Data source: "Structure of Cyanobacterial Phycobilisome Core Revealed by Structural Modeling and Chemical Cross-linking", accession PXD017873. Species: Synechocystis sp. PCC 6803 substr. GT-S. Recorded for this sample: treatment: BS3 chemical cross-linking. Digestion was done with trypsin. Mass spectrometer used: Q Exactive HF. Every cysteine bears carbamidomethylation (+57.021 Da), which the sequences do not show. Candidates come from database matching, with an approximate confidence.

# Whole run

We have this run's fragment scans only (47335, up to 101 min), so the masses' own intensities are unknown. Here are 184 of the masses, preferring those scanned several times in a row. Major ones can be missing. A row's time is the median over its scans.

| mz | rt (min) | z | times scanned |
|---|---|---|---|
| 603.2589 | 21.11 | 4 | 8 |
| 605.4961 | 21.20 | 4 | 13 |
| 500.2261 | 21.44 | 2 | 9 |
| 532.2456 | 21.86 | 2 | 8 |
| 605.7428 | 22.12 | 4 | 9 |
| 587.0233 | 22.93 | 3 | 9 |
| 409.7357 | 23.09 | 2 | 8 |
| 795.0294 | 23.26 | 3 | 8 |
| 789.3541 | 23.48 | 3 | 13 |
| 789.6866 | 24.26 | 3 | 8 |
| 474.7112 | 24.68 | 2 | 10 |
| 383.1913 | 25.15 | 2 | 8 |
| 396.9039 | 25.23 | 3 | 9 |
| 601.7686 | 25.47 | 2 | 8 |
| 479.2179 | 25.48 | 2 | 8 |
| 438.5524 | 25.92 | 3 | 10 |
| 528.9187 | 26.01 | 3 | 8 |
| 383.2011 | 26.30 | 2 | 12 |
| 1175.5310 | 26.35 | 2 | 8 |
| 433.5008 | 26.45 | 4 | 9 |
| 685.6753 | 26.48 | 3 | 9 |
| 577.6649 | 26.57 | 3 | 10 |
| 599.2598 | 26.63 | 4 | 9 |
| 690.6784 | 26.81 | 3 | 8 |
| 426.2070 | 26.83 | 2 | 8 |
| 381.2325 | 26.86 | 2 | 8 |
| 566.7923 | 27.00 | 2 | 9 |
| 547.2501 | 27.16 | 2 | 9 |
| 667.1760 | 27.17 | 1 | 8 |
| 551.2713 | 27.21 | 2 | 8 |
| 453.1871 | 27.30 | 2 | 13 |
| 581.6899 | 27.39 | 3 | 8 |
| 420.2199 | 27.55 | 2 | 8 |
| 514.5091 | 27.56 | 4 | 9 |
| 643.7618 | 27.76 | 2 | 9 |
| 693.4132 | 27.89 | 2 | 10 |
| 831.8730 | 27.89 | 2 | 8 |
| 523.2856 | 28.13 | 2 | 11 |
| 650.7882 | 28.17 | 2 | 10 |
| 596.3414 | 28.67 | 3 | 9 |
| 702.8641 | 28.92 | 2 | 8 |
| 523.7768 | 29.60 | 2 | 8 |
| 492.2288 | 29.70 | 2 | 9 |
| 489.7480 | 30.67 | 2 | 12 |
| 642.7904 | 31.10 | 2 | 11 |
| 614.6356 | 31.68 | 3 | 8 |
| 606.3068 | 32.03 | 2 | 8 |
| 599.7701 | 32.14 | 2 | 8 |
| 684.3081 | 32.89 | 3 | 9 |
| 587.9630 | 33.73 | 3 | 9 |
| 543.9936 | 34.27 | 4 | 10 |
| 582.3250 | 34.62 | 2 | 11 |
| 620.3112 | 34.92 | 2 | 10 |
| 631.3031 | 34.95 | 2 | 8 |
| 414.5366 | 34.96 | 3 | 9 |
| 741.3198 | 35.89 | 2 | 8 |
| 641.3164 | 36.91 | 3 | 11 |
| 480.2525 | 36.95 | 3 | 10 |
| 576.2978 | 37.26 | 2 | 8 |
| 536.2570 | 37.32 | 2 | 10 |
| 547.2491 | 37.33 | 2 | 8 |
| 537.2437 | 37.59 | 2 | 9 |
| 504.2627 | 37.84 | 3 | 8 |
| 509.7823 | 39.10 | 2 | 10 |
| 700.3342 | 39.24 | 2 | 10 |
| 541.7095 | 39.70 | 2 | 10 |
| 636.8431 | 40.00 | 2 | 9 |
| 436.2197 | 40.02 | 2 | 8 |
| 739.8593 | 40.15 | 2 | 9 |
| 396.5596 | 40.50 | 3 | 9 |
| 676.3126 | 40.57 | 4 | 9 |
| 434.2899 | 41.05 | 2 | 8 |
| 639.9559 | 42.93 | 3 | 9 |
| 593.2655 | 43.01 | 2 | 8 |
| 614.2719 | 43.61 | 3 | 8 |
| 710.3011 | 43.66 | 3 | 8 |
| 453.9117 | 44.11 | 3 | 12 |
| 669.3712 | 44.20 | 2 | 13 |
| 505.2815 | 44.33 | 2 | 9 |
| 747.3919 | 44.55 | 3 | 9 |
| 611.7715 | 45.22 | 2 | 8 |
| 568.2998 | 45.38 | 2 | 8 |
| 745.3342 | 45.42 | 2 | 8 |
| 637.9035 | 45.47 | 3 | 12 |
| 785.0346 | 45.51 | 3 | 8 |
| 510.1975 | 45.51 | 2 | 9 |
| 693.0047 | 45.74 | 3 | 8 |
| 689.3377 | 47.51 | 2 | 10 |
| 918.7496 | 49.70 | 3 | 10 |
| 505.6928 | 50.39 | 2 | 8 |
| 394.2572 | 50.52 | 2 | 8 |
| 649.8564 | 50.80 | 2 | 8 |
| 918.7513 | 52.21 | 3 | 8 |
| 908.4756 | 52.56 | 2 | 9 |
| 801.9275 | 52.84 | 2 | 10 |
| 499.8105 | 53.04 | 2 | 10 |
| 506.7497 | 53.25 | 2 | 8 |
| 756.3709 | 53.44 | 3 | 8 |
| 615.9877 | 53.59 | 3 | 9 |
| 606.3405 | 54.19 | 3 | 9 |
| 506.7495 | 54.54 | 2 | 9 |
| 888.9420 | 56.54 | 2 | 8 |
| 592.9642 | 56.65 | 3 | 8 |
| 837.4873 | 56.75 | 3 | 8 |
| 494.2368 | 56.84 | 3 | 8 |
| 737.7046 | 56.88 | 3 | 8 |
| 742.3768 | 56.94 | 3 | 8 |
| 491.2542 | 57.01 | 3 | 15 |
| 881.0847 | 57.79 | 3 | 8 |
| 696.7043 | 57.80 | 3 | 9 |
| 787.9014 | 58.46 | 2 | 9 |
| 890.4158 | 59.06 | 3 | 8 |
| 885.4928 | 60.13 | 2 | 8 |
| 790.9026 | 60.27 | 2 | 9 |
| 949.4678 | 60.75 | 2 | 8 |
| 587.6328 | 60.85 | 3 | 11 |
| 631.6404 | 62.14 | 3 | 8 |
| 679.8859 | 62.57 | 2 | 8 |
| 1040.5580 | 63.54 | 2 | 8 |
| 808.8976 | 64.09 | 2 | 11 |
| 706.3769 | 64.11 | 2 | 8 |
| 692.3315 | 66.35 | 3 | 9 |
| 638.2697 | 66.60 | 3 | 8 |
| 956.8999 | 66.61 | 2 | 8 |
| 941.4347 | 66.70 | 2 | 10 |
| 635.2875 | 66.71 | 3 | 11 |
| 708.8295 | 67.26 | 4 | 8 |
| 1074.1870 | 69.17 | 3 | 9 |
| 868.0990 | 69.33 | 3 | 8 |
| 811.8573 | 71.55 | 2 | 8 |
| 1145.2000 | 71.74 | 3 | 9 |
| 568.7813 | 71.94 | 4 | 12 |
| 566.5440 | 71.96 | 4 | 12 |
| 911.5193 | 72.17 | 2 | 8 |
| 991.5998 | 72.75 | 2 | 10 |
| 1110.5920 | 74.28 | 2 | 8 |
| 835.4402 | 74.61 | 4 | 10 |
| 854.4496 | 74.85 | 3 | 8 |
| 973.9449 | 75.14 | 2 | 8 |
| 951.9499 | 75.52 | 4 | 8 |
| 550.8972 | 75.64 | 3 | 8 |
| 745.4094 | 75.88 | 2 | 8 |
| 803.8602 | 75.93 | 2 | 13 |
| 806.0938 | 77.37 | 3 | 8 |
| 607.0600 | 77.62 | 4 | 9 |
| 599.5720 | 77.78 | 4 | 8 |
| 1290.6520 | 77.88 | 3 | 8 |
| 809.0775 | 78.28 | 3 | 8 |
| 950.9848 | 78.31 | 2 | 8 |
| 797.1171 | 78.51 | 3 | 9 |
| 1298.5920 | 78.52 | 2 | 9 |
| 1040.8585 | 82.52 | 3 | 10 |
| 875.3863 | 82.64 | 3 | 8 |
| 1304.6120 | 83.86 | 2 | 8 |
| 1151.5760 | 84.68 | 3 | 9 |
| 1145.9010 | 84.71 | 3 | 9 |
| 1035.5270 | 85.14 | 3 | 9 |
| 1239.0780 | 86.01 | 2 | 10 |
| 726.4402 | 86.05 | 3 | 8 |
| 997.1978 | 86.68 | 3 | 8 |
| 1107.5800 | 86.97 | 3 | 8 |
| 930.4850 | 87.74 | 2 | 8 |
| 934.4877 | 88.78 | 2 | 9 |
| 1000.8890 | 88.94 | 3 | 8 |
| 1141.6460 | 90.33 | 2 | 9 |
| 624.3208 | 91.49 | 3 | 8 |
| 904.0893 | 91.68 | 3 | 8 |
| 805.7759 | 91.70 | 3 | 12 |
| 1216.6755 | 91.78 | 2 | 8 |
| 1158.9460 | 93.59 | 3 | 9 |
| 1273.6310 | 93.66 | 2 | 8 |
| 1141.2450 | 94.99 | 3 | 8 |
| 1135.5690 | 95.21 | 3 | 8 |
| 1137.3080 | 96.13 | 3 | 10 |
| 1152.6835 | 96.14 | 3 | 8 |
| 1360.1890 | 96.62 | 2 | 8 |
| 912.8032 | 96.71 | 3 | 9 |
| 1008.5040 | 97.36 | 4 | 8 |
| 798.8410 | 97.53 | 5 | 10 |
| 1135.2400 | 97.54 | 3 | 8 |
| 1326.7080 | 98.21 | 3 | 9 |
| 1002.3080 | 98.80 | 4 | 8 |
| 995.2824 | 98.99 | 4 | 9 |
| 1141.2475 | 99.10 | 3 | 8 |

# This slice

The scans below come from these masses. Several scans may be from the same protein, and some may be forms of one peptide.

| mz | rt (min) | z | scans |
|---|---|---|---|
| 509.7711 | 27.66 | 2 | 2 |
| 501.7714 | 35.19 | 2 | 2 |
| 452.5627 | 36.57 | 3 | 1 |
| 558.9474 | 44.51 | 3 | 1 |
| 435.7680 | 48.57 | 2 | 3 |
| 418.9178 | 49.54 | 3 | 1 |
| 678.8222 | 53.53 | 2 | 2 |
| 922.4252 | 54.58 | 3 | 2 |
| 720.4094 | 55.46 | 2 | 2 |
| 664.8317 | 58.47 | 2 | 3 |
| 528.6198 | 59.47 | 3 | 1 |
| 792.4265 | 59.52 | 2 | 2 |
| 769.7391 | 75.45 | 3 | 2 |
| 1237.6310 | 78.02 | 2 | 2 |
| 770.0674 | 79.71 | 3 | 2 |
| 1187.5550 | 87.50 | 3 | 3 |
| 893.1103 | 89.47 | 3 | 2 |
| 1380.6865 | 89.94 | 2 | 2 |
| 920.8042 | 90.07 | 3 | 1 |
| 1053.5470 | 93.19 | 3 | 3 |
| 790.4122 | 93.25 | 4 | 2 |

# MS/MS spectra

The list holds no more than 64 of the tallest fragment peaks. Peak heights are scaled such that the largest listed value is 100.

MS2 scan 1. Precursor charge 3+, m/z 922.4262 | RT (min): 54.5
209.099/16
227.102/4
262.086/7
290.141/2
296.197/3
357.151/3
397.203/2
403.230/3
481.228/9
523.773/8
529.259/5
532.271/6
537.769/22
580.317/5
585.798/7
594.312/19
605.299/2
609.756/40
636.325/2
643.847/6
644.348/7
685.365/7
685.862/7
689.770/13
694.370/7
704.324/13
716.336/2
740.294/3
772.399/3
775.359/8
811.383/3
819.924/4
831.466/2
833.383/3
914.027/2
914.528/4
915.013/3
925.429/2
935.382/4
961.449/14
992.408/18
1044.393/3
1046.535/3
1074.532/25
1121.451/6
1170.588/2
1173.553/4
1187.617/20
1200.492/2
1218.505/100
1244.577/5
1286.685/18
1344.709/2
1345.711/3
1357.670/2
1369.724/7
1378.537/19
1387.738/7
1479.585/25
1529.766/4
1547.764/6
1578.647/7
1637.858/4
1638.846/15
Rank 1: NNQPHIEQILVTCPEGCAGDELDR [high, 99%]
Source protein: Ferredoxin-dependent glutamate synthase 2 (gltS, P55038)
Matched peaks: 403.230 y3 | 532.271 y4 | 704.324 y6 | 775.359 y7 | 935.382 y8 | 992.408 y9 | 1121.451 y10 | 1218.505 y11 | 609.756 y11++ | 1378.537 y12 | 689.770 y12++ | 1479.585 y13 | 740.294 y13++ | 1578.647 y14 | 357.151 b3 | 833.383 b7 | 961.449 b8 | 481.228 b8++ | 1074.532 b9 | 537.769 b9++ | 1187.617 b10 | 594.312 b10++ | 1286.685 b11 | 643.847 b11++ | 1387.738 b12 | 694.370 b12++ | 1547.764 b13 | 1200.492 y11-H2O | 529.259 b9-NH3++ | 1170.588 b10-NH3 | 585.798 b10-NH3++ | 1369.724 b12-H2O | 685.365 b12-H2O++ | 685.862 b12-NH3++ | 1529.766 b13-H2O | 1046.535 a9 | 227.102 internal-PE | 262.086 internal-TC | 644.348 b11++ isotope

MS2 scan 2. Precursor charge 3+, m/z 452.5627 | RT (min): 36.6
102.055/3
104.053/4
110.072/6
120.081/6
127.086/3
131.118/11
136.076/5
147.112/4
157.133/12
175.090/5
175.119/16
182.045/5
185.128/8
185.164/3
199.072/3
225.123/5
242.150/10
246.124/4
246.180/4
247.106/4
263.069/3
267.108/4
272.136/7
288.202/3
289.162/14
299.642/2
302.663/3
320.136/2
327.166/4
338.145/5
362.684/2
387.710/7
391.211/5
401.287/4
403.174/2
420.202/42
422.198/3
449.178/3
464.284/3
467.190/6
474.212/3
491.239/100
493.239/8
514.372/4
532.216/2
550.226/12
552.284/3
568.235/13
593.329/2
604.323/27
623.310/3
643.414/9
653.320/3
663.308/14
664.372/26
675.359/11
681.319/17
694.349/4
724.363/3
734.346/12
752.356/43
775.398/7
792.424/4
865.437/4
Rank 1: EAHETLAIAMNR [high, 99%]
Source protein: Ferredoxin-dependent glutamate synthase 2 (gltS, P55038)
Matched peaks: 175.119 y1 | 289.162 y2 | 420.202 y3 | 491.239 y4 | 246.124 y4++ | 604.323 y5 | 302.663 y5++ | 675.359 y6 | 338.145 b3 | 467.190 b4 | 568.235 b5 | 681.319 b6 | 752.356 b7 | 865.437 b8 | 272.136 y2-NH3 | 403.174 y3-NH3 | 474.212 y4-NH3 | 320.136 b3-H2O | 449.178 b4-H2O | 550.226 b5-H2O | 663.308 b6-H2O | 734.346 b7-H2O | 102.055 a1 | 653.320 a6 | 724.363 a7 | 157.133 internal-LA-CO | 185.128 internal-LA | 267.108 internal-HE | 104.053 M immonium | 110.072 H immonium

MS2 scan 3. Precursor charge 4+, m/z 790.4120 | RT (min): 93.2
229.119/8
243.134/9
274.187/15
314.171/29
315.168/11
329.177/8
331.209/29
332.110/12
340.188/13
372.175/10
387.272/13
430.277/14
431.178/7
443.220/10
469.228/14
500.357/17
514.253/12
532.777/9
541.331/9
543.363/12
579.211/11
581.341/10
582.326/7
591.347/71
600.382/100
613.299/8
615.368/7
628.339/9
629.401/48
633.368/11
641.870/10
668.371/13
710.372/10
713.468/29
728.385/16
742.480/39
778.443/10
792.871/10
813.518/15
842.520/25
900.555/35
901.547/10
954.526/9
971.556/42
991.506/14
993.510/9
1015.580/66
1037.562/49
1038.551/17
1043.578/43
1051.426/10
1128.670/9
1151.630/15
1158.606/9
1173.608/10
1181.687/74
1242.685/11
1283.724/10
Rank 1: AELEALTPIVNQANSDSYNLDSALELLVR [high, 99%]
Source protein: Ferredoxin-dependent glutamate synthase 2 (gltS, P55038)
Matched peaks: 274.187 y2 | 387.272 y3 | 500.357 y4 | 629.401 y5 | 742.480 y6 | 813.518 y7 | 900.555 y8 | 1015.580 y9 | 1128.670 y10 | 314.171 b3 | 443.220 b4 | 514.253 b5 | 728.385 b7 | 1151.630 b11 | 1158.606 y21-H2O++ | 710.372 b7-H2O | 372.175 internal-ELE

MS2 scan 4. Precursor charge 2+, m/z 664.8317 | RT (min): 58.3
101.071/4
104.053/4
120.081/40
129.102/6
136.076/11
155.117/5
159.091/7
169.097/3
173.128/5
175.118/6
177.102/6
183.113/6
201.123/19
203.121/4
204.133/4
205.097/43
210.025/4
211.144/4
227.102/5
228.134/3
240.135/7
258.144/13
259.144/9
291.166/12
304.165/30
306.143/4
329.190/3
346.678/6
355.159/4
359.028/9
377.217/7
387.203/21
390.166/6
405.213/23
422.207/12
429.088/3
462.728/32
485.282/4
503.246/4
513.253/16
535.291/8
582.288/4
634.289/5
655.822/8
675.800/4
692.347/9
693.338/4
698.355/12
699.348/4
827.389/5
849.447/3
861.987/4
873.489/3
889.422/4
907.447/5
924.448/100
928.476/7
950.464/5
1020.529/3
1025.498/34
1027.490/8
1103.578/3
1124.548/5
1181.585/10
Rank 1: FGVTPEYLMSGK [high, 99%]
Source protein: Ferredoxin-dependent glutamate synthase 2 (gltS, P55038)
Matched peaks: 204.133 y2 | 291.166 y3 | 422.207 y4 | 535.291 y5 | 698.355 y6 | 827.389 y7 | 924.448 y8 | 462.728 y8++ | 1025.498 y9 | 513.253 y9++ | 1181.585 y11 | 205.097 b2 | 304.165 b3 | 405.213 b4 | 907.447 b8 | 129.102 y1-H2O | 582.288 y11-H2O++ | 387.203 b4-H2O | 177.102 a2 | 377.217 a4 | 655.822 precursor-H2O++ | 173.128 internal-VT-CO | 183.113 internal-VT-H2O | 201.123 internal-VT | 227.102 internal-PE | 240.135 internal-GVT-H2O | 258.144 internal-GVT | 390.166 internal-PEY | 503.246 internal-PEYL | 634.289 internal-PEYLM | 104.053 M immonium | 120.081 F immonium | 136.076 Y immonium

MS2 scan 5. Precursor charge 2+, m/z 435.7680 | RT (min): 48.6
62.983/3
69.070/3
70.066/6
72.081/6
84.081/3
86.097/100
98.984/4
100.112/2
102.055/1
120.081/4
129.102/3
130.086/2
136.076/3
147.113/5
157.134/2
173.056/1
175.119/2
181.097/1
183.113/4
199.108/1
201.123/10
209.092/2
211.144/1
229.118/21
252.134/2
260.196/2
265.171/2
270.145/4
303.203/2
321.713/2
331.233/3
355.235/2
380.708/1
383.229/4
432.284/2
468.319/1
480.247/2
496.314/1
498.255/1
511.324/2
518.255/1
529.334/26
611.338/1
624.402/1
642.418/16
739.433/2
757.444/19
Rank 1: IDLPTALK [high, 99%]
Source protein: Ferredoxin-dependent glutamate synthase 2 (gltS, P55038)
Matched peaks: 147.113 y1 | 260.196 y2 | 331.233 y3 | 432.284 y4 | 529.334 y5 | 265.171 y5++ | 642.418 y6 | 321.713 y6++ | 757.444 y7 | 229.118 b2 | 611.338 b6 | 129.102 y1-H2O | 130.086 y1-NH3 | 511.324 y5-H2O | 624.402 y6-H2O | 739.433 y7-H2O | 201.123 a2 | 181.097 internal-PT-H2O | 199.108 internal-PT | 211.144 internal-LP | 252.134 internal-PTA-H2O | 270.145 internal-PTA | 383.229 internal-LPTA | 70.066 P immonium | 84.081 K-NH3 immonium | 86.097 L/I immonium

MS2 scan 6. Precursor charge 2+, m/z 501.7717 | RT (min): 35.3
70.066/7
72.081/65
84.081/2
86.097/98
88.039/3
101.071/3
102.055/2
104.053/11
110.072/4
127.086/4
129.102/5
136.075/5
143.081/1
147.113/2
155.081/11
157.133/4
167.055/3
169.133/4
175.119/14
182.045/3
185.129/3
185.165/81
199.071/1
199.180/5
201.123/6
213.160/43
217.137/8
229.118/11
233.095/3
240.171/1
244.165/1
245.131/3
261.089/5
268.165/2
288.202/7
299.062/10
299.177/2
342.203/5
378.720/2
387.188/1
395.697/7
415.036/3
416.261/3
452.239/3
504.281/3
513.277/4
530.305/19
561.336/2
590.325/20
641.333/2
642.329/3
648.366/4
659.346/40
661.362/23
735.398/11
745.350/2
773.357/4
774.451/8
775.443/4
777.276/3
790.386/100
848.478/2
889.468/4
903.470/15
Rank 1: VLMENQLR [high, 99%]
Source protein: Ferredoxin-dependent glutamate synthase 2 (gltS, P55038)
Matched peaks: 175.119 y1 | 288.202 y2 | 416.261 y3 | 530.305 y4 | 659.346 y5 | 790.386 y6 | 395.697 y6++ | 903.470 y7 | 452.239 y7++ | 213.160 b2 | 513.277 y4-NH3 | 641.333 y5-H2O | 773.357 y6-NH3 | 387.188 y6-NH3++ | 185.165 a2 | 217.137 internal-LM-CO | 233.095 internal-ME-CO | 245.131 internal-LM | 261.089 internal-ME | 72.081 V immonium | 86.097 L/I immonium | 101.071 Q immonium | 102.055 E immonium | 104.053 M immonium

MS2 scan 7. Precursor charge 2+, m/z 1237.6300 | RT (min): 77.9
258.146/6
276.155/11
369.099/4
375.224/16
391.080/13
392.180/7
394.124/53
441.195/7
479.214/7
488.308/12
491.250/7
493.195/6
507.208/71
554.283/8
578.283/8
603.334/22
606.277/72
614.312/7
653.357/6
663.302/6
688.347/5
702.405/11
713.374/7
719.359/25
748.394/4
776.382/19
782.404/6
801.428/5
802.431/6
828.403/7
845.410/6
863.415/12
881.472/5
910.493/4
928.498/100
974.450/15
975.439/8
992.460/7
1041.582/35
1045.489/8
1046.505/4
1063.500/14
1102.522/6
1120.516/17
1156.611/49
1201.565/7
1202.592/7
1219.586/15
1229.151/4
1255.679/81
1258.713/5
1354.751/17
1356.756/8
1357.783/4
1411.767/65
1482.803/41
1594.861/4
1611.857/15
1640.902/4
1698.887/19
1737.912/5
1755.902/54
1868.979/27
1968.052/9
Rank 1: DDYIVLGSEAGVVDLPEVDIVEK [high, 99%]
Source protein: Ferredoxin-dependent glutamate synthase 2 (gltS, P55038)
Matched peaks: 276.155 y2 | 375.224 y3 | 488.308 y4 | 603.334 y5 | 702.405 y6 | 928.498 y8 | 1041.582 y9 | 1156.611 y10 | 1255.679 y11 | 1354.751 y12 | 1411.767 y13 | 1482.803 y14 | 1611.857 y15 | 1698.887 y16 | 1755.902 y17 | 1868.979 y18 | 1968.052 y19 | 394.124 b3 | 507.208 b4 | 606.277 b5 | 719.359 b6 | 776.382 b7 | 863.415 b8 | 992.460 b9 | 1063.500 b10 | 1120.516 b11 | 1219.586 b12 | 258.146 y2-H2O | 910.493 y8-H2O | 845.410 b8-H2O | 974.450 b9-H2O | 1045.489 b10-H2O | 1201.565 b12-H2O | 479.214 a4 | 578.283 a5 | 392.180 internal-DYI | 441.195 internal-PEVD | 491.250 internal-DYIV | 554.283 internal-PEVDI

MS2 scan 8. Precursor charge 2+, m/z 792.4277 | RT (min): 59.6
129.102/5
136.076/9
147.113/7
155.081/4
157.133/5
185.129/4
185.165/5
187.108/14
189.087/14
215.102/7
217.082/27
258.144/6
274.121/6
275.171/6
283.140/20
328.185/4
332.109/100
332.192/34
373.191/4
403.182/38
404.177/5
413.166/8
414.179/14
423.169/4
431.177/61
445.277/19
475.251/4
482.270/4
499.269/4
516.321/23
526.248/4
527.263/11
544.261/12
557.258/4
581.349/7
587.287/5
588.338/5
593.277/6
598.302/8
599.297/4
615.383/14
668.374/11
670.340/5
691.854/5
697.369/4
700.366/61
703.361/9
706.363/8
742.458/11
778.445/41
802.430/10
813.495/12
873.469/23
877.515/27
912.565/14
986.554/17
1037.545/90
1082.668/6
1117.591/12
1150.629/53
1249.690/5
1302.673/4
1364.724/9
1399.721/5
Rank 1: LAPGQMIAVDLAEQK [high, 99%]
Source protein: Ferredoxin-dependent glutamate synthase 2 (gltS, P55038)
Matched peaks: 147.113 y1 | 275.171 y2 | 475.251 y4 | 588.338 y5 | 703.361 y6 | 802.430 y7 | 873.469 y8 | 986.554 y9 | 1117.591 y10 | 1302.673 y12 | 1399.721 y13 | 700.366 y13++ | 185.129 b2 | 598.302 b6 | 129.102 y1-H2O | 258.144 y2-NH3 | 691.854 y13-NH3++ | 157.133 a2
Probable co-eluting peptide: SEDVICVYVAIGQK, charge 2, m/z 790.90; its peaks: 217.082 b2 | 332.109 b3 | 332.192 y3 | 431.177 b4 | 445.277 y4 | 544.261 b5 | 615.383 y6 | 778.445 y7 | 877.515 y8 | 1037.545 y9 | 1150.629 y10 | 1249.690 y11 | 1364.724 y12

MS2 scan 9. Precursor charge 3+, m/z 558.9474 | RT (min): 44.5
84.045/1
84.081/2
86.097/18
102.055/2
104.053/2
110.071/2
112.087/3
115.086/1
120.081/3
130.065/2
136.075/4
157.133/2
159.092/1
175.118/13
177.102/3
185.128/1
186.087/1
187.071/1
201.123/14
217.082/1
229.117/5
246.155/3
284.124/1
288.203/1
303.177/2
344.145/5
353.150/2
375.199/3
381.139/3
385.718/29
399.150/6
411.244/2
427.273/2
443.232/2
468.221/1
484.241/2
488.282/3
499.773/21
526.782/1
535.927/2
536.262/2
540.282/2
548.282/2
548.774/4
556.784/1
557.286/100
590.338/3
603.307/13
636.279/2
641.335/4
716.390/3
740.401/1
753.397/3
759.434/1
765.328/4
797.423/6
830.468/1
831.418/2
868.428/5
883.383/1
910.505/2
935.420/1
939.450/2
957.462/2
Rank 1: HAGSPWELGVTEVHR [high, 99%]
Source protein: Ferredoxin-dependent glutamate synthase 2 (gltS, P55038)
Matched peaks: 175.118 y1 | 411.244 y3 | 540.282 y4 | 641.335 y5 | 740.401 y6 | 797.423 y7 | 910.505 y8 | 353.150 b4 | 636.279 b6 | 765.328 b7 | 468.221 b9++ | 84.045 E-H2O immonium | 86.097 L/I immonium | 102.055 E immonium | 110.071 H immonium | 112.087 R-NH3 immonium | 159.092 W immonium

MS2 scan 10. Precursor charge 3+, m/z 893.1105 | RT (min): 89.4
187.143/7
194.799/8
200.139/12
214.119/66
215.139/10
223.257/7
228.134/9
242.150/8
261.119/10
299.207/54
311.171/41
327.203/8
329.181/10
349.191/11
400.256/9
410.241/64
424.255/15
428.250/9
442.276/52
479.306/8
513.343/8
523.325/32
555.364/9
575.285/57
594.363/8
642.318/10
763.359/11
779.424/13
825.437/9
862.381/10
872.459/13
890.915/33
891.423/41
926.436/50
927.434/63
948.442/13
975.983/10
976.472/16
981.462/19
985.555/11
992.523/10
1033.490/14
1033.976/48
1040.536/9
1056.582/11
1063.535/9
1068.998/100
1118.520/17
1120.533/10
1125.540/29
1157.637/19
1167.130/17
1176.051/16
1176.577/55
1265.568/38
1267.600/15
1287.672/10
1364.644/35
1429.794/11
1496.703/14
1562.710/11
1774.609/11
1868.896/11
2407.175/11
Rank 1: VGGLTIADVAGEVMVFHGMAFPEMAK [high, 99%]
Source protein: Ferredoxin-dependent glutamate synthase 2 (gltS, P55038)
Matched peaks: 349.191 y3 | 575.285 y5 | 981.462 y9 | 1118.520 y10 | 1265.568 y11 | 1364.644 y12 | 890.915 y16++ | 926.436 y17++ | 975.983 y18++ | 1033.490 y19++ | 1068.998 y20++ | 1125.540 y21++ | 1176.051 y22++ | 214.119 b3 | 327.203 b4 | 428.250 b5 | 200.139 y2-H2O | 410.241 b5-H2O | 523.325 b6-H2O | 594.363 b7-H2O | 299.207 a4 | 400.256 a5 | 187.143 internal-LT-CO | 215.139 internal-LT | 228.134 internal-GGL | 329.181 internal-GGLT | 891.423 y16++ isotope

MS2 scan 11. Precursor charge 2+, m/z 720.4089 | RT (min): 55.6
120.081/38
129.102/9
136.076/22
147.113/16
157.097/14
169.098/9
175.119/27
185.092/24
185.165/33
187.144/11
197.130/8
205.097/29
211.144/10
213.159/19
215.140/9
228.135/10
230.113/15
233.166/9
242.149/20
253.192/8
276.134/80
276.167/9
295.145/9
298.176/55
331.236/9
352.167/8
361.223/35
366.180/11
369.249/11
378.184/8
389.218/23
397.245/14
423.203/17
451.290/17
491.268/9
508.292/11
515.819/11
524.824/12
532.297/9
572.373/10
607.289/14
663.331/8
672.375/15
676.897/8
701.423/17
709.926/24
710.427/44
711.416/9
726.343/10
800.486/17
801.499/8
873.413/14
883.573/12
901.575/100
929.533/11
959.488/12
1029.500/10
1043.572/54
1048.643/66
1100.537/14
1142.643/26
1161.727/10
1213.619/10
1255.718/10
Rank 1: SPLVNEVELQAIK [high, 99%]
Source protein: Ferredoxin-dependent glutamate synthase 2 (gltS, P55038)
Matched peaks: 147.113 y1 | 331.236 y3 | 572.373 y5 | 701.423 y6 | 800.486 y7 | 929.533 y8 | 1043.572 y9 | 1142.643 y10 | 1255.718 y11 | 676.897 y12++ | 185.092 b2 | 298.176 b3 | 397.245 b4 | 129.102 y1-H2O | 157.097 a2 | 369.249 a4

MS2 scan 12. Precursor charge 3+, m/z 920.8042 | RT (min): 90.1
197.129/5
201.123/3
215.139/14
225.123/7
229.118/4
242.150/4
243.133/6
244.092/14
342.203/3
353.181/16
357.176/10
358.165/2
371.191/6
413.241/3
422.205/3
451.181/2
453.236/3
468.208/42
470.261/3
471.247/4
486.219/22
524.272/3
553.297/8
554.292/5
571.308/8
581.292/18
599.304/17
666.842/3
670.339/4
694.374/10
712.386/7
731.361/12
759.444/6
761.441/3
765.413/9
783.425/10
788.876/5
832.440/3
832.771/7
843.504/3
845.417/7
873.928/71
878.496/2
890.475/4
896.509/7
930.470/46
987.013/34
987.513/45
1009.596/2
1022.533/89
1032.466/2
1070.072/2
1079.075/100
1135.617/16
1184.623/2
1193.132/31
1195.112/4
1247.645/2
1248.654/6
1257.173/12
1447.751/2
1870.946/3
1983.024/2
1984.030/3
Rank 1: DLLDFNADQPAISLEEVESVESIVK [fairly high, 90%]
Source protein: Ferredoxin-dependent glutamate synthase 2 (gltS, P55038)
Matched peaks: 761.441 y7 | 890.475 y8 | 1247.645 y11 | 1447.751 y13 | 229.118 b2 | 342.203 b3 | 1032.466 b9 | 215.139 y4-NH3++ | 201.123 a2

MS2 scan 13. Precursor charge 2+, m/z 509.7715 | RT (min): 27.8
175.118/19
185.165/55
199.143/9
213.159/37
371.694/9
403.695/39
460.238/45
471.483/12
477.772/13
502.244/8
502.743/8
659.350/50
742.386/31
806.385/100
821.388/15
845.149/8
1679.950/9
Compared with scan 6, this peptide measures about 16.00 Da heavier. Recurring here: that scan's b2, y1 and y5. Moved by the same mass, divided by the ion's charge: that scan's y6 to 806.385, y6++ to 403.695, y7++ to 460.238.
Rank 1: VLM[Oxidation]ENQLR [high, 99%]
Source protein: Ferredoxin-dependent glutamate synthase 2 (gltS, P55038)
Matched peaks: 175.118 y1 | 659.350 y5 | 806.385 y6 | 403.695 y6++ | 460.238 y7++ | 213.159 b2 | 742.386 y6-CH4SO | 371.694 y6-CH4SO++ | 185.165 a2 | 477.772 precursor-CH4SO++

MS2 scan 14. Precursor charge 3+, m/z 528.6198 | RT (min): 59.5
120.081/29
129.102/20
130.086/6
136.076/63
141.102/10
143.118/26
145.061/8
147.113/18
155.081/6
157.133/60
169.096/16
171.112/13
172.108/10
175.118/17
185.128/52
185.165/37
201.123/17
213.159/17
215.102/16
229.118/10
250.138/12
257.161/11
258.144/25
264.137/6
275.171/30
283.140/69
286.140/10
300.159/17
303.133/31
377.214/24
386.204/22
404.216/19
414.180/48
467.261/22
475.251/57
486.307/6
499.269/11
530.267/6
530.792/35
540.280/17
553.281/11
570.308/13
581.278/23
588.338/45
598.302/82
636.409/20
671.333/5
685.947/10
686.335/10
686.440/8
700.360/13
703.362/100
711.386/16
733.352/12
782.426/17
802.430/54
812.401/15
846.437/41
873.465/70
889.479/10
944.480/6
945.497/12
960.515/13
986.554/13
Same neutral mass as scan 8, in a different charge state and at about the same time. Shared peaks include scan 8's y2, y4, y5, y6, y7, y8, y9 and y13++.
Rank 1: LAPGQMIAVDLAEQK [high, 99%]
Source protein: Ferredoxin-dependent glutamate synthase 2 (gltS, P55038)
Matched peaks: 147.113 y1 | 275.171 y2 | 404.216 y3 | 475.251 y4 | 588.338 y5 | 703.362 y6 | 802.430 y7 | 873.465 y8 | 986.554 y9 | 700.360 y13++ | 185.128 b2 | 467.261 b5 | 598.302 b6 | 711.386 b7 | 782.426 b8 | 129.102 y1-H2O | 130.086 y1-NH3 | 257.161 y2-H2O | 258.144 y2-NH3 | 386.204 y3-H2O | 686.335 y6-NH3 | 581.278 b6-NH3 | 157.133 a2 | 570.308 a6 | 141.102 internal-AP-CO | 143.118 internal-AV-CO | 155.081 internal-PG | 169.096 internal-AP | 171.112 internal-AV | 201.123 internal-DL-CO | 215.102 internal-VD | 229.118 internal-DL | 283.140 internal-PGQ | 286.140 internal-AVD | 414.180 internal-PGQM

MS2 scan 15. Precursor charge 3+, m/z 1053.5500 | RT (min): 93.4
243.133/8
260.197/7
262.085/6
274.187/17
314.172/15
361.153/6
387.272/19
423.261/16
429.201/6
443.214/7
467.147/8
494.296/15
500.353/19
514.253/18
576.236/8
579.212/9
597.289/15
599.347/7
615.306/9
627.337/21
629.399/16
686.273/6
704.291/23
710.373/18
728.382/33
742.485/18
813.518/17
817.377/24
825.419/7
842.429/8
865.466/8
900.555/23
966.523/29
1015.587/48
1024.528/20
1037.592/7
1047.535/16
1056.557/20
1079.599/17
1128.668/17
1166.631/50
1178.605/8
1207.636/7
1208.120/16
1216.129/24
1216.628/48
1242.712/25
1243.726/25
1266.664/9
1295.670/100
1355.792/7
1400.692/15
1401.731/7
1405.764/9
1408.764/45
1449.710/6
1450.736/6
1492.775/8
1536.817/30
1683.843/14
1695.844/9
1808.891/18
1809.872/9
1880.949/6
Same neutral mass as scan 3, in a different charge state and at about the same time. Shared peaks include scan 3's y3, y4, y5, y6, y7, y8, y9 and y10.
Rank 1: AELEALTPIVNQANSDSYNLDSALELLVR [high, 99%]
Source protein: Ferredoxin-dependent glutamate synthase 2 (gltS, P55038)
Matched peaks: 274.187 y2 | 387.272 y3 | 500.353 y4 | 629.399 y5 | 742.485 y6 | 813.518 y7 | 900.555 y8 | 1015.587 y9 | 1128.668 y10 | 1242.712 y11 | 1405.764 y12 | 1808.891 y16 | 1216.129 y22++ | 1266.664 y23++ | 314.172 b3 | 443.214 b4 | 514.253 b5 | 627.337 b6 | 728.382 b7 | 1037.592 b10 | 1207.636 y22-NH3++ | 710.373 b7-H2O | 1047.535 precursor-H2O+++ | 1216.628 y22++ isotope | 1243.726 y11 isotope

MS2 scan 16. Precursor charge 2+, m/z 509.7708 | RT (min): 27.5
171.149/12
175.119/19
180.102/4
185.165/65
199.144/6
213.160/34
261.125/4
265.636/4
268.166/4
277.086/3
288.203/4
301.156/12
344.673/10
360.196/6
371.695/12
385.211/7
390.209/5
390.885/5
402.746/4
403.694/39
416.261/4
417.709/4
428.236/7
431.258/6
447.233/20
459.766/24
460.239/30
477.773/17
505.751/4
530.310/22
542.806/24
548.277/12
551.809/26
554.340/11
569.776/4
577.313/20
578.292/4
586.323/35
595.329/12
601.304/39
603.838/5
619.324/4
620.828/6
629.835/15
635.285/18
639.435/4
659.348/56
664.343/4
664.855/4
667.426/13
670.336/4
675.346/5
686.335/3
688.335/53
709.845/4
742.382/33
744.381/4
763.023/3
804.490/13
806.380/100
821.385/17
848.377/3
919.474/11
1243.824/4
Same precursor as scan 13 and at about the same time. Shared peaks include that scan's b2, y1, y5, y6, y6++ and y7++.
Rank 1: VLM[Oxidation]ENQLR [high, 99%]
Source protein: Ferredoxin-dependent glutamate synthase 2 (gltS, P55038)
Matched peaks: 175.119 y1 | 288.203 y2 | 416.261 y3 | 530.310 y4 | 659.348 y5 | 806.380 y6 | 403.694 y6++ | 919.474 y7 | 460.239 y7++ | 213.160 b2 | 360.196 b3 | 742.382 y6-CH4SO | 371.695 y6-CH4SO++ | 428.236 y7-CH4SO++ | 185.165 a2 | 477.773 precursor-CH4SO++ | 261.125 internal-LM[Oxidation] | 277.086 internal-M[Oxidation]E

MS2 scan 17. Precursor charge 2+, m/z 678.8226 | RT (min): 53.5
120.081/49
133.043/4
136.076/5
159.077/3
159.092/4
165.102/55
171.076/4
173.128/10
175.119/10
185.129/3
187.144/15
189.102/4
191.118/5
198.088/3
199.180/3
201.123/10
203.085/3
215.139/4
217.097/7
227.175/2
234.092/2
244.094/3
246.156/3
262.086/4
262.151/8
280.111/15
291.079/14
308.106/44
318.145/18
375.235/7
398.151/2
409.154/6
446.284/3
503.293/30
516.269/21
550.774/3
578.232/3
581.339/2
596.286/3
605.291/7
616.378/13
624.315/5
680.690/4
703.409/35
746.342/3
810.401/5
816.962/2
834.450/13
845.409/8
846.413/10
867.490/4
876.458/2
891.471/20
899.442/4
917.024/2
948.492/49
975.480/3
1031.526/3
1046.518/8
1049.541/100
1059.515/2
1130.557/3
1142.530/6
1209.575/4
Rank 1: FCTGGMSLGALSR [high, 99%]
Source protein: Ferredoxin-dependent glutamate synthase 2 (gltS, P55038)
Matched peaks: 175.119 y1 | 262.151 y2 | 375.235 y3 | 503.293 y5 | 616.378 y6 | 703.409 y7 | 834.450 y8 | 891.471 y9 | 948.492 y10 | 1049.541 y11 | 1209.575 y12 | 605.291 y12++ | 308.106 b2 | 409.154 b3 | 1031.526 y11-H2O | 516.269 y11-H2O++ | 596.286 y12-H2O++ | 280.111 a2 | 159.077 internal-TG | 173.128 internal-SL-CO | 185.129 internal-AL | 201.123 internal-SL | 234.092 internal-CT-CO | 262.086 internal-CT | 120.081 F immonium | 133.043 C(cam) immonium

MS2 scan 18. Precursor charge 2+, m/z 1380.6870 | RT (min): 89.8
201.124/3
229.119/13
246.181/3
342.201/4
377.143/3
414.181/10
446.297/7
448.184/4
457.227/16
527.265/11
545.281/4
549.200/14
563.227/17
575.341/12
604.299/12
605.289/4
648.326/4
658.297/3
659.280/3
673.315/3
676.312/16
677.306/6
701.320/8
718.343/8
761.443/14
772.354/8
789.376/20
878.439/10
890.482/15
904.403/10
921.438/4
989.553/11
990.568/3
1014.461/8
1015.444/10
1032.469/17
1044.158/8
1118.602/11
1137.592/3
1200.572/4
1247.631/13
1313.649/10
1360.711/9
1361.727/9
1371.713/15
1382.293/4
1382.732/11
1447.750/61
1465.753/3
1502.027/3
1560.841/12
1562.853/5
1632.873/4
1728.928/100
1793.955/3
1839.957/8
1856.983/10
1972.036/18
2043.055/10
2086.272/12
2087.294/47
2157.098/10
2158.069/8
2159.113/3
The same neutral mass as scan 12, in a different charge state and at about the same time. The peaks in common include that scan's b2, b3, b9, y7, y8, y11 and y13.
Rank 1: DLLDFNADQPAISLEEVESVESIVK [fairly high, 90%]
Source protein: Ferredoxin-dependent glutamate synthase 2 (gltS, P55038)
Matched peaks: 246.181 y2 | 446.297 y4 | 575.341 y5 | 761.443 y7 | 890.482 y8 | 989.553 y9 | 1118.602 y10 | 1247.631 y11 | 1360.711 y12 | 1447.750 y13 | 1560.841 y14 | 1728.928 y16 | 1856.983 y17 | 1972.036 y18 | 2043.055 y19 | 2157.098 y20 | 229.119 b2 | 342.201 b3 | 457.227 b4 | 604.299 b5 | 718.343 b6 | 789.376 b7 | 904.403 b8 | 1032.469 b9 | 1200.572 b11 | 1313.649 b12 | 1839.957 y17-NH3 | 701.320 b6-NH3 | 772.354 b7-NH3 | 1014.461 b9-H2O | 1015.444 b9-NH3 | 201.124 a2 | 1371.713 precursor-H2O++ | 377.143 internal-DFN | 448.184 internal-DFNA

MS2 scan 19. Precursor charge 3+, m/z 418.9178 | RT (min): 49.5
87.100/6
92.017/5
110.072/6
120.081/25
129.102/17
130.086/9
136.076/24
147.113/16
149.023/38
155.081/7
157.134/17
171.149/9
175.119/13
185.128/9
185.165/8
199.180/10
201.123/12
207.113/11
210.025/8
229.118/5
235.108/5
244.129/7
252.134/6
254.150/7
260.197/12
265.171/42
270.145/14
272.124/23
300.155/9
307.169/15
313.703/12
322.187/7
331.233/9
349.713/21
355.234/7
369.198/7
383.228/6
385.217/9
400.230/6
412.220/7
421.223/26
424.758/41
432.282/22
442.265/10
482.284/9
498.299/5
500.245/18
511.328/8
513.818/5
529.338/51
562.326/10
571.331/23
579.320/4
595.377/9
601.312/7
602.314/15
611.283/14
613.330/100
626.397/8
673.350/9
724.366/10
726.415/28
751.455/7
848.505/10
Against scan 5, the neutral mass is about 384.21 Da heavier. Recurring here: that scan's b2, y1, y2, y3, y4, y5 and y5++. Moved by the same mass, divided by the ion's charge: scan 5's y6++ to 513.818 (y9++ here).
Rank 1: LDRIDLPTALK [high, 99%]
Source protein: Ferredoxin-dependent glutamate synthase 2 (gltS, P55038)
Matched peaks: 147.113 y1 | 260.197 y2 | 331.233 y3 | 432.282 y4 | 529.338 y5 | 265.171 y5++ | 513.818 y9++ | 571.331 y10++ | 229.118 b2 | 385.217 b3 | 498.299 b4 | 613.330 b5 | 307.169 b5++ | 726.415 b6 | 129.102 y1-H2O | 130.086 y1-NH3 | 511.328 y5-H2O | 562.326 y10-H2O++ | 201.123 a2 | 157.134 internal-AL-CO | 185.128 internal-AL | 252.134 internal-PTA-H2O | 270.145 internal-PTA | 383.228 internal-LPTA | 500.245 internal-DRID

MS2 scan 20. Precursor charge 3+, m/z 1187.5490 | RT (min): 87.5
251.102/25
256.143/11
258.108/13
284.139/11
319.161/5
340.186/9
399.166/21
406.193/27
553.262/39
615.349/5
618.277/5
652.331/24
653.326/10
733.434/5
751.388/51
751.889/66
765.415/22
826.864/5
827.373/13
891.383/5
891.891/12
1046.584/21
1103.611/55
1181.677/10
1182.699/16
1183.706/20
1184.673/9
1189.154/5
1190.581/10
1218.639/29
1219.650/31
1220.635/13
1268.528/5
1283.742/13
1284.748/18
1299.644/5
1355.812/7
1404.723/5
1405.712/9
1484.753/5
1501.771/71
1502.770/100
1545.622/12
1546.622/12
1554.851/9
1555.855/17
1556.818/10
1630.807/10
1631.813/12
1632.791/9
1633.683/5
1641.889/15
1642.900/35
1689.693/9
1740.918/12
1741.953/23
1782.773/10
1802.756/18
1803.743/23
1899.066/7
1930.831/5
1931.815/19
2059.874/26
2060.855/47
Rank 1: DYPEISDFHDYYSGLQEPWDGPALLVFSDGK [high, 99%]
Source protein: Ferredoxin-dependent glutamate synthase 2 (gltS, P55038)
Matched peaks: 319.161 y3 | 406.193 y4 | 553.262 y5 | 652.331 y6 | 765.415 y7 | 1046.584 y10 | 1103.611 y11 | 1218.639 y12 | 1404.723 y13 | 1501.771 y14 | 751.388 y14++ | 1630.807 y15 | 618.277 b5 | 1545.622 b12 | 1802.756 b15 | 1930.831 b16 | 2059.874 b17 | 1484.753 y14-NH3 | 251.102 a2 | 340.186 internal-PEI | 399.166 internal-PWD | 751.889 y14++ isotope | 1219.650 y12 isotope | 1502.770 y14 isotope | 1546.622 b12 isotope | 1631.813 y15 isotope

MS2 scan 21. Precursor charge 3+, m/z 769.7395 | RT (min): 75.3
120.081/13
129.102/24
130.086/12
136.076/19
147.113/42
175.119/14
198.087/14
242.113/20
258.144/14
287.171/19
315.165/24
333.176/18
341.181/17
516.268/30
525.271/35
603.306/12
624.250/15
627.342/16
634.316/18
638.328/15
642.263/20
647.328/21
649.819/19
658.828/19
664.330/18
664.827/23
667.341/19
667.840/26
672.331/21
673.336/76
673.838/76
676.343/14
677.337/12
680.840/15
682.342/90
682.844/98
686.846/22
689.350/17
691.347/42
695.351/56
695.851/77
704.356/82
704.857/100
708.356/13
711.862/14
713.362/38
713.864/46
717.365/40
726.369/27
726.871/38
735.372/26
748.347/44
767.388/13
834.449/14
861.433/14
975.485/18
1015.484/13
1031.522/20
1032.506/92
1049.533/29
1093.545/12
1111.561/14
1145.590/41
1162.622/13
Rank 1: LLGHNGEINTLLGNINWMAAR [high, 99%]
Source protein: Ferredoxin-dependent glutamate synthase 2 (gltS, P55038)
Matched peaks: 175.119 y1 | 634.316 y5 | 748.347 y6 | 861.433 y7 | 975.485 y8 | 1032.506 y9 | 1145.590 y10 | 834.449 b8 | 1049.533 b10 | 525.271 b10++ | 1162.622 b11 | 1031.522 b19++ | 1015.484 y9-NH3 | 516.268 b10-H2O++

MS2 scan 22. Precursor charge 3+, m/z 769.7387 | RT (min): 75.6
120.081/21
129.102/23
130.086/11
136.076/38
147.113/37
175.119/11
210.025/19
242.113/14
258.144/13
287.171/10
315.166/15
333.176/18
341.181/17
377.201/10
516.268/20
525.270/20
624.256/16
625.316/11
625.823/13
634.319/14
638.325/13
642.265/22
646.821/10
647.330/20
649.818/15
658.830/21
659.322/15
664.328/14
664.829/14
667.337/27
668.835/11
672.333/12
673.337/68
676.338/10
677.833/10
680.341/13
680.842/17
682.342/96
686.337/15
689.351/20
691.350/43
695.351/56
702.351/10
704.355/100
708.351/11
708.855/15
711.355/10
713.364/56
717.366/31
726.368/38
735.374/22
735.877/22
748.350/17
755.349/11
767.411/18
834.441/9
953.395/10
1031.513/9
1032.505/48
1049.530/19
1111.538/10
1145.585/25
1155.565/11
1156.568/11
The same precursor as scan 21 and at about the same time. Shared peaks include that scan's b10, b10++, b19++, y1, y5, y6, y9 and y10.
Rank 1: LLGHNGEINTLLGNINWMAAR [fairly high, 90%]
Source protein: Ferredoxin-dependent glutamate synthase 2 (gltS, P55038)
Matched peaks: 175.119 y1 | 634.319 y5 | 748.350 y6 | 1032.505 y9 | 1145.585 y10 | 834.441 b8 | 1049.530 b10 | 525.270 b10++ | 1031.513 b19++ | 516.268 b10-H2O++

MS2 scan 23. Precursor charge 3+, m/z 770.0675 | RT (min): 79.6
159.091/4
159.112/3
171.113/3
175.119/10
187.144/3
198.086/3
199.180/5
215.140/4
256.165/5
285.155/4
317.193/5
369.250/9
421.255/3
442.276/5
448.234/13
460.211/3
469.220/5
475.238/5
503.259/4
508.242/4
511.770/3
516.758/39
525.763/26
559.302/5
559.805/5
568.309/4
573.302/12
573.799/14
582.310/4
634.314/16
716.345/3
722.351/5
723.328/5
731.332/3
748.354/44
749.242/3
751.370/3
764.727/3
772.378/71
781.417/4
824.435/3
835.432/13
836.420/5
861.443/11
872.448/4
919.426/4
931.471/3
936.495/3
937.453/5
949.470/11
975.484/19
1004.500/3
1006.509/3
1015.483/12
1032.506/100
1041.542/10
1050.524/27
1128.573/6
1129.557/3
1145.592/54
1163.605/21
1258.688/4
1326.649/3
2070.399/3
Relative to scan 21, this peptide measures about 0.98 Da heavier. The peaks in common include scan 21's y1, y5, y6, y7, y8, y9 and y10. Shifted by that mass, divided by the ion's charge: that scan's b8 to 835.432, b10 to 1050.524, b10++ to 525.763, b11 to 1163.605.
Rank 1: LLGHN[Deamidated]GEINTLLGNINWMAAR [fairly high, 95%]
Source protein: Ferredoxin-dependent glutamate synthase 2 (gltS, P55038)
Matched peaks: 175.119 y1 | 317.193 y3 | 448.234 y4 | 634.314 y5 | 748.354 y6 | 861.443 y7 | 975.484 y8 | 1032.506 y9 | 516.758 y9++ | 1145.592 y10 | 573.302 y10++ | 1258.688 y11 | 421.255 b4 | 722.351 b7 | 835.432 b8 | 949.470 b9 | 475.238 b9++ | 1050.524 b10 | 525.763 b10++ | 1163.605 b11 | 582.310 b11++ | 731.332 y6-NH3 | 1015.483 y9-NH3 | 508.242 y9-NH3++ | 1128.573 y10-NH3 | 1004.500 y18-NH3++ | 931.471 b9-H2O | 573.799 b11-NH3++ | 199.180 a2 | 171.113 internal-LG | 187.144 internal-TL-CO | 215.140 internal-TL | 285.155 internal-LGN | 159.091 W immonium

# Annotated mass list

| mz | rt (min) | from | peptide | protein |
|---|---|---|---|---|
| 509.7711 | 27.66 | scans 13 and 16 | VLM[Oxidation]ENQLR | gltS |
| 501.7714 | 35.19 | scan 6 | VLMENQLR | gltS |
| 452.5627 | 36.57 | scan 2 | EAHETLAIAMNR | gltS |
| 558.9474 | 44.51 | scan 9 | HAGSPWELGVTEVHR | gltS |
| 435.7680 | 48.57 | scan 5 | IDLPTALK | gltS |
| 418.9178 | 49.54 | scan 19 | LDRIDLPTALK | gltS |
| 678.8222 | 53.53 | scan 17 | FCTGGMSLGALSR | gltS |
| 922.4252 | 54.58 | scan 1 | NNQPHIEQILVTCPEGCAGDELDR | gltS |
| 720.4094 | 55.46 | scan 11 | SPLVNEVELQAIK | gltS |
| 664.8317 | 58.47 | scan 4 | FGVTPEYLMSGK | gltS |
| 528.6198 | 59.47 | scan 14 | LAPGQMIAVDLAEQK | gltS |
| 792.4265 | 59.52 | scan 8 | LAPGQMIAVDLAEQK | gltS |
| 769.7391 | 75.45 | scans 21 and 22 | LLGHNGEINTLLGNINWMAAR | gltS |
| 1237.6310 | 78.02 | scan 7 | DDYIVLGSEAGVVDLPEVDIVEK | gltS |
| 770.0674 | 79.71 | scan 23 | LLGHN[Deamidated]GEINTLLGNINWMAAR | gltS |
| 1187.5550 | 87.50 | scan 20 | DYPEISDFHDYYSGLQEPWDGPALLVFSDGK | gltS |
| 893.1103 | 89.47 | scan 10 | VGGLTIADVAGEVMVFHGMAFPEMAK | gltS |
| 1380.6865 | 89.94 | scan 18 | DLLDFNADQPAISLEEVESVESIVK | gltS |
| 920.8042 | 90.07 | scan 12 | DLLDFNADQPAISLEEVESVESIVK | gltS |
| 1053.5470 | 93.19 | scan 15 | AELEALTPIVNQANSDSYNLDSALELLVR | gltS |
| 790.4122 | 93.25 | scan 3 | AELEALTPIVNQANSDSYNLDSALELLVR | gltS |

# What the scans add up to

- Scans 1, 2, 3, 4, 5, 6, 7, 8, 9, 10, 11, 12, 13, 14, 15, 16, 17, 18, 19, 20, 21, 22 and 23: 16 peptides of Ferredoxin-dependent glutamate synthase 2 (gltS, P55038). These scans cover residues 159-182, 259-279, 291-319, 344-374, 395-417, 420-434, 579-591, 727-737, 789-814, 880-904, 906-930, 986-997 and 1111-1133 of its 1556 residues.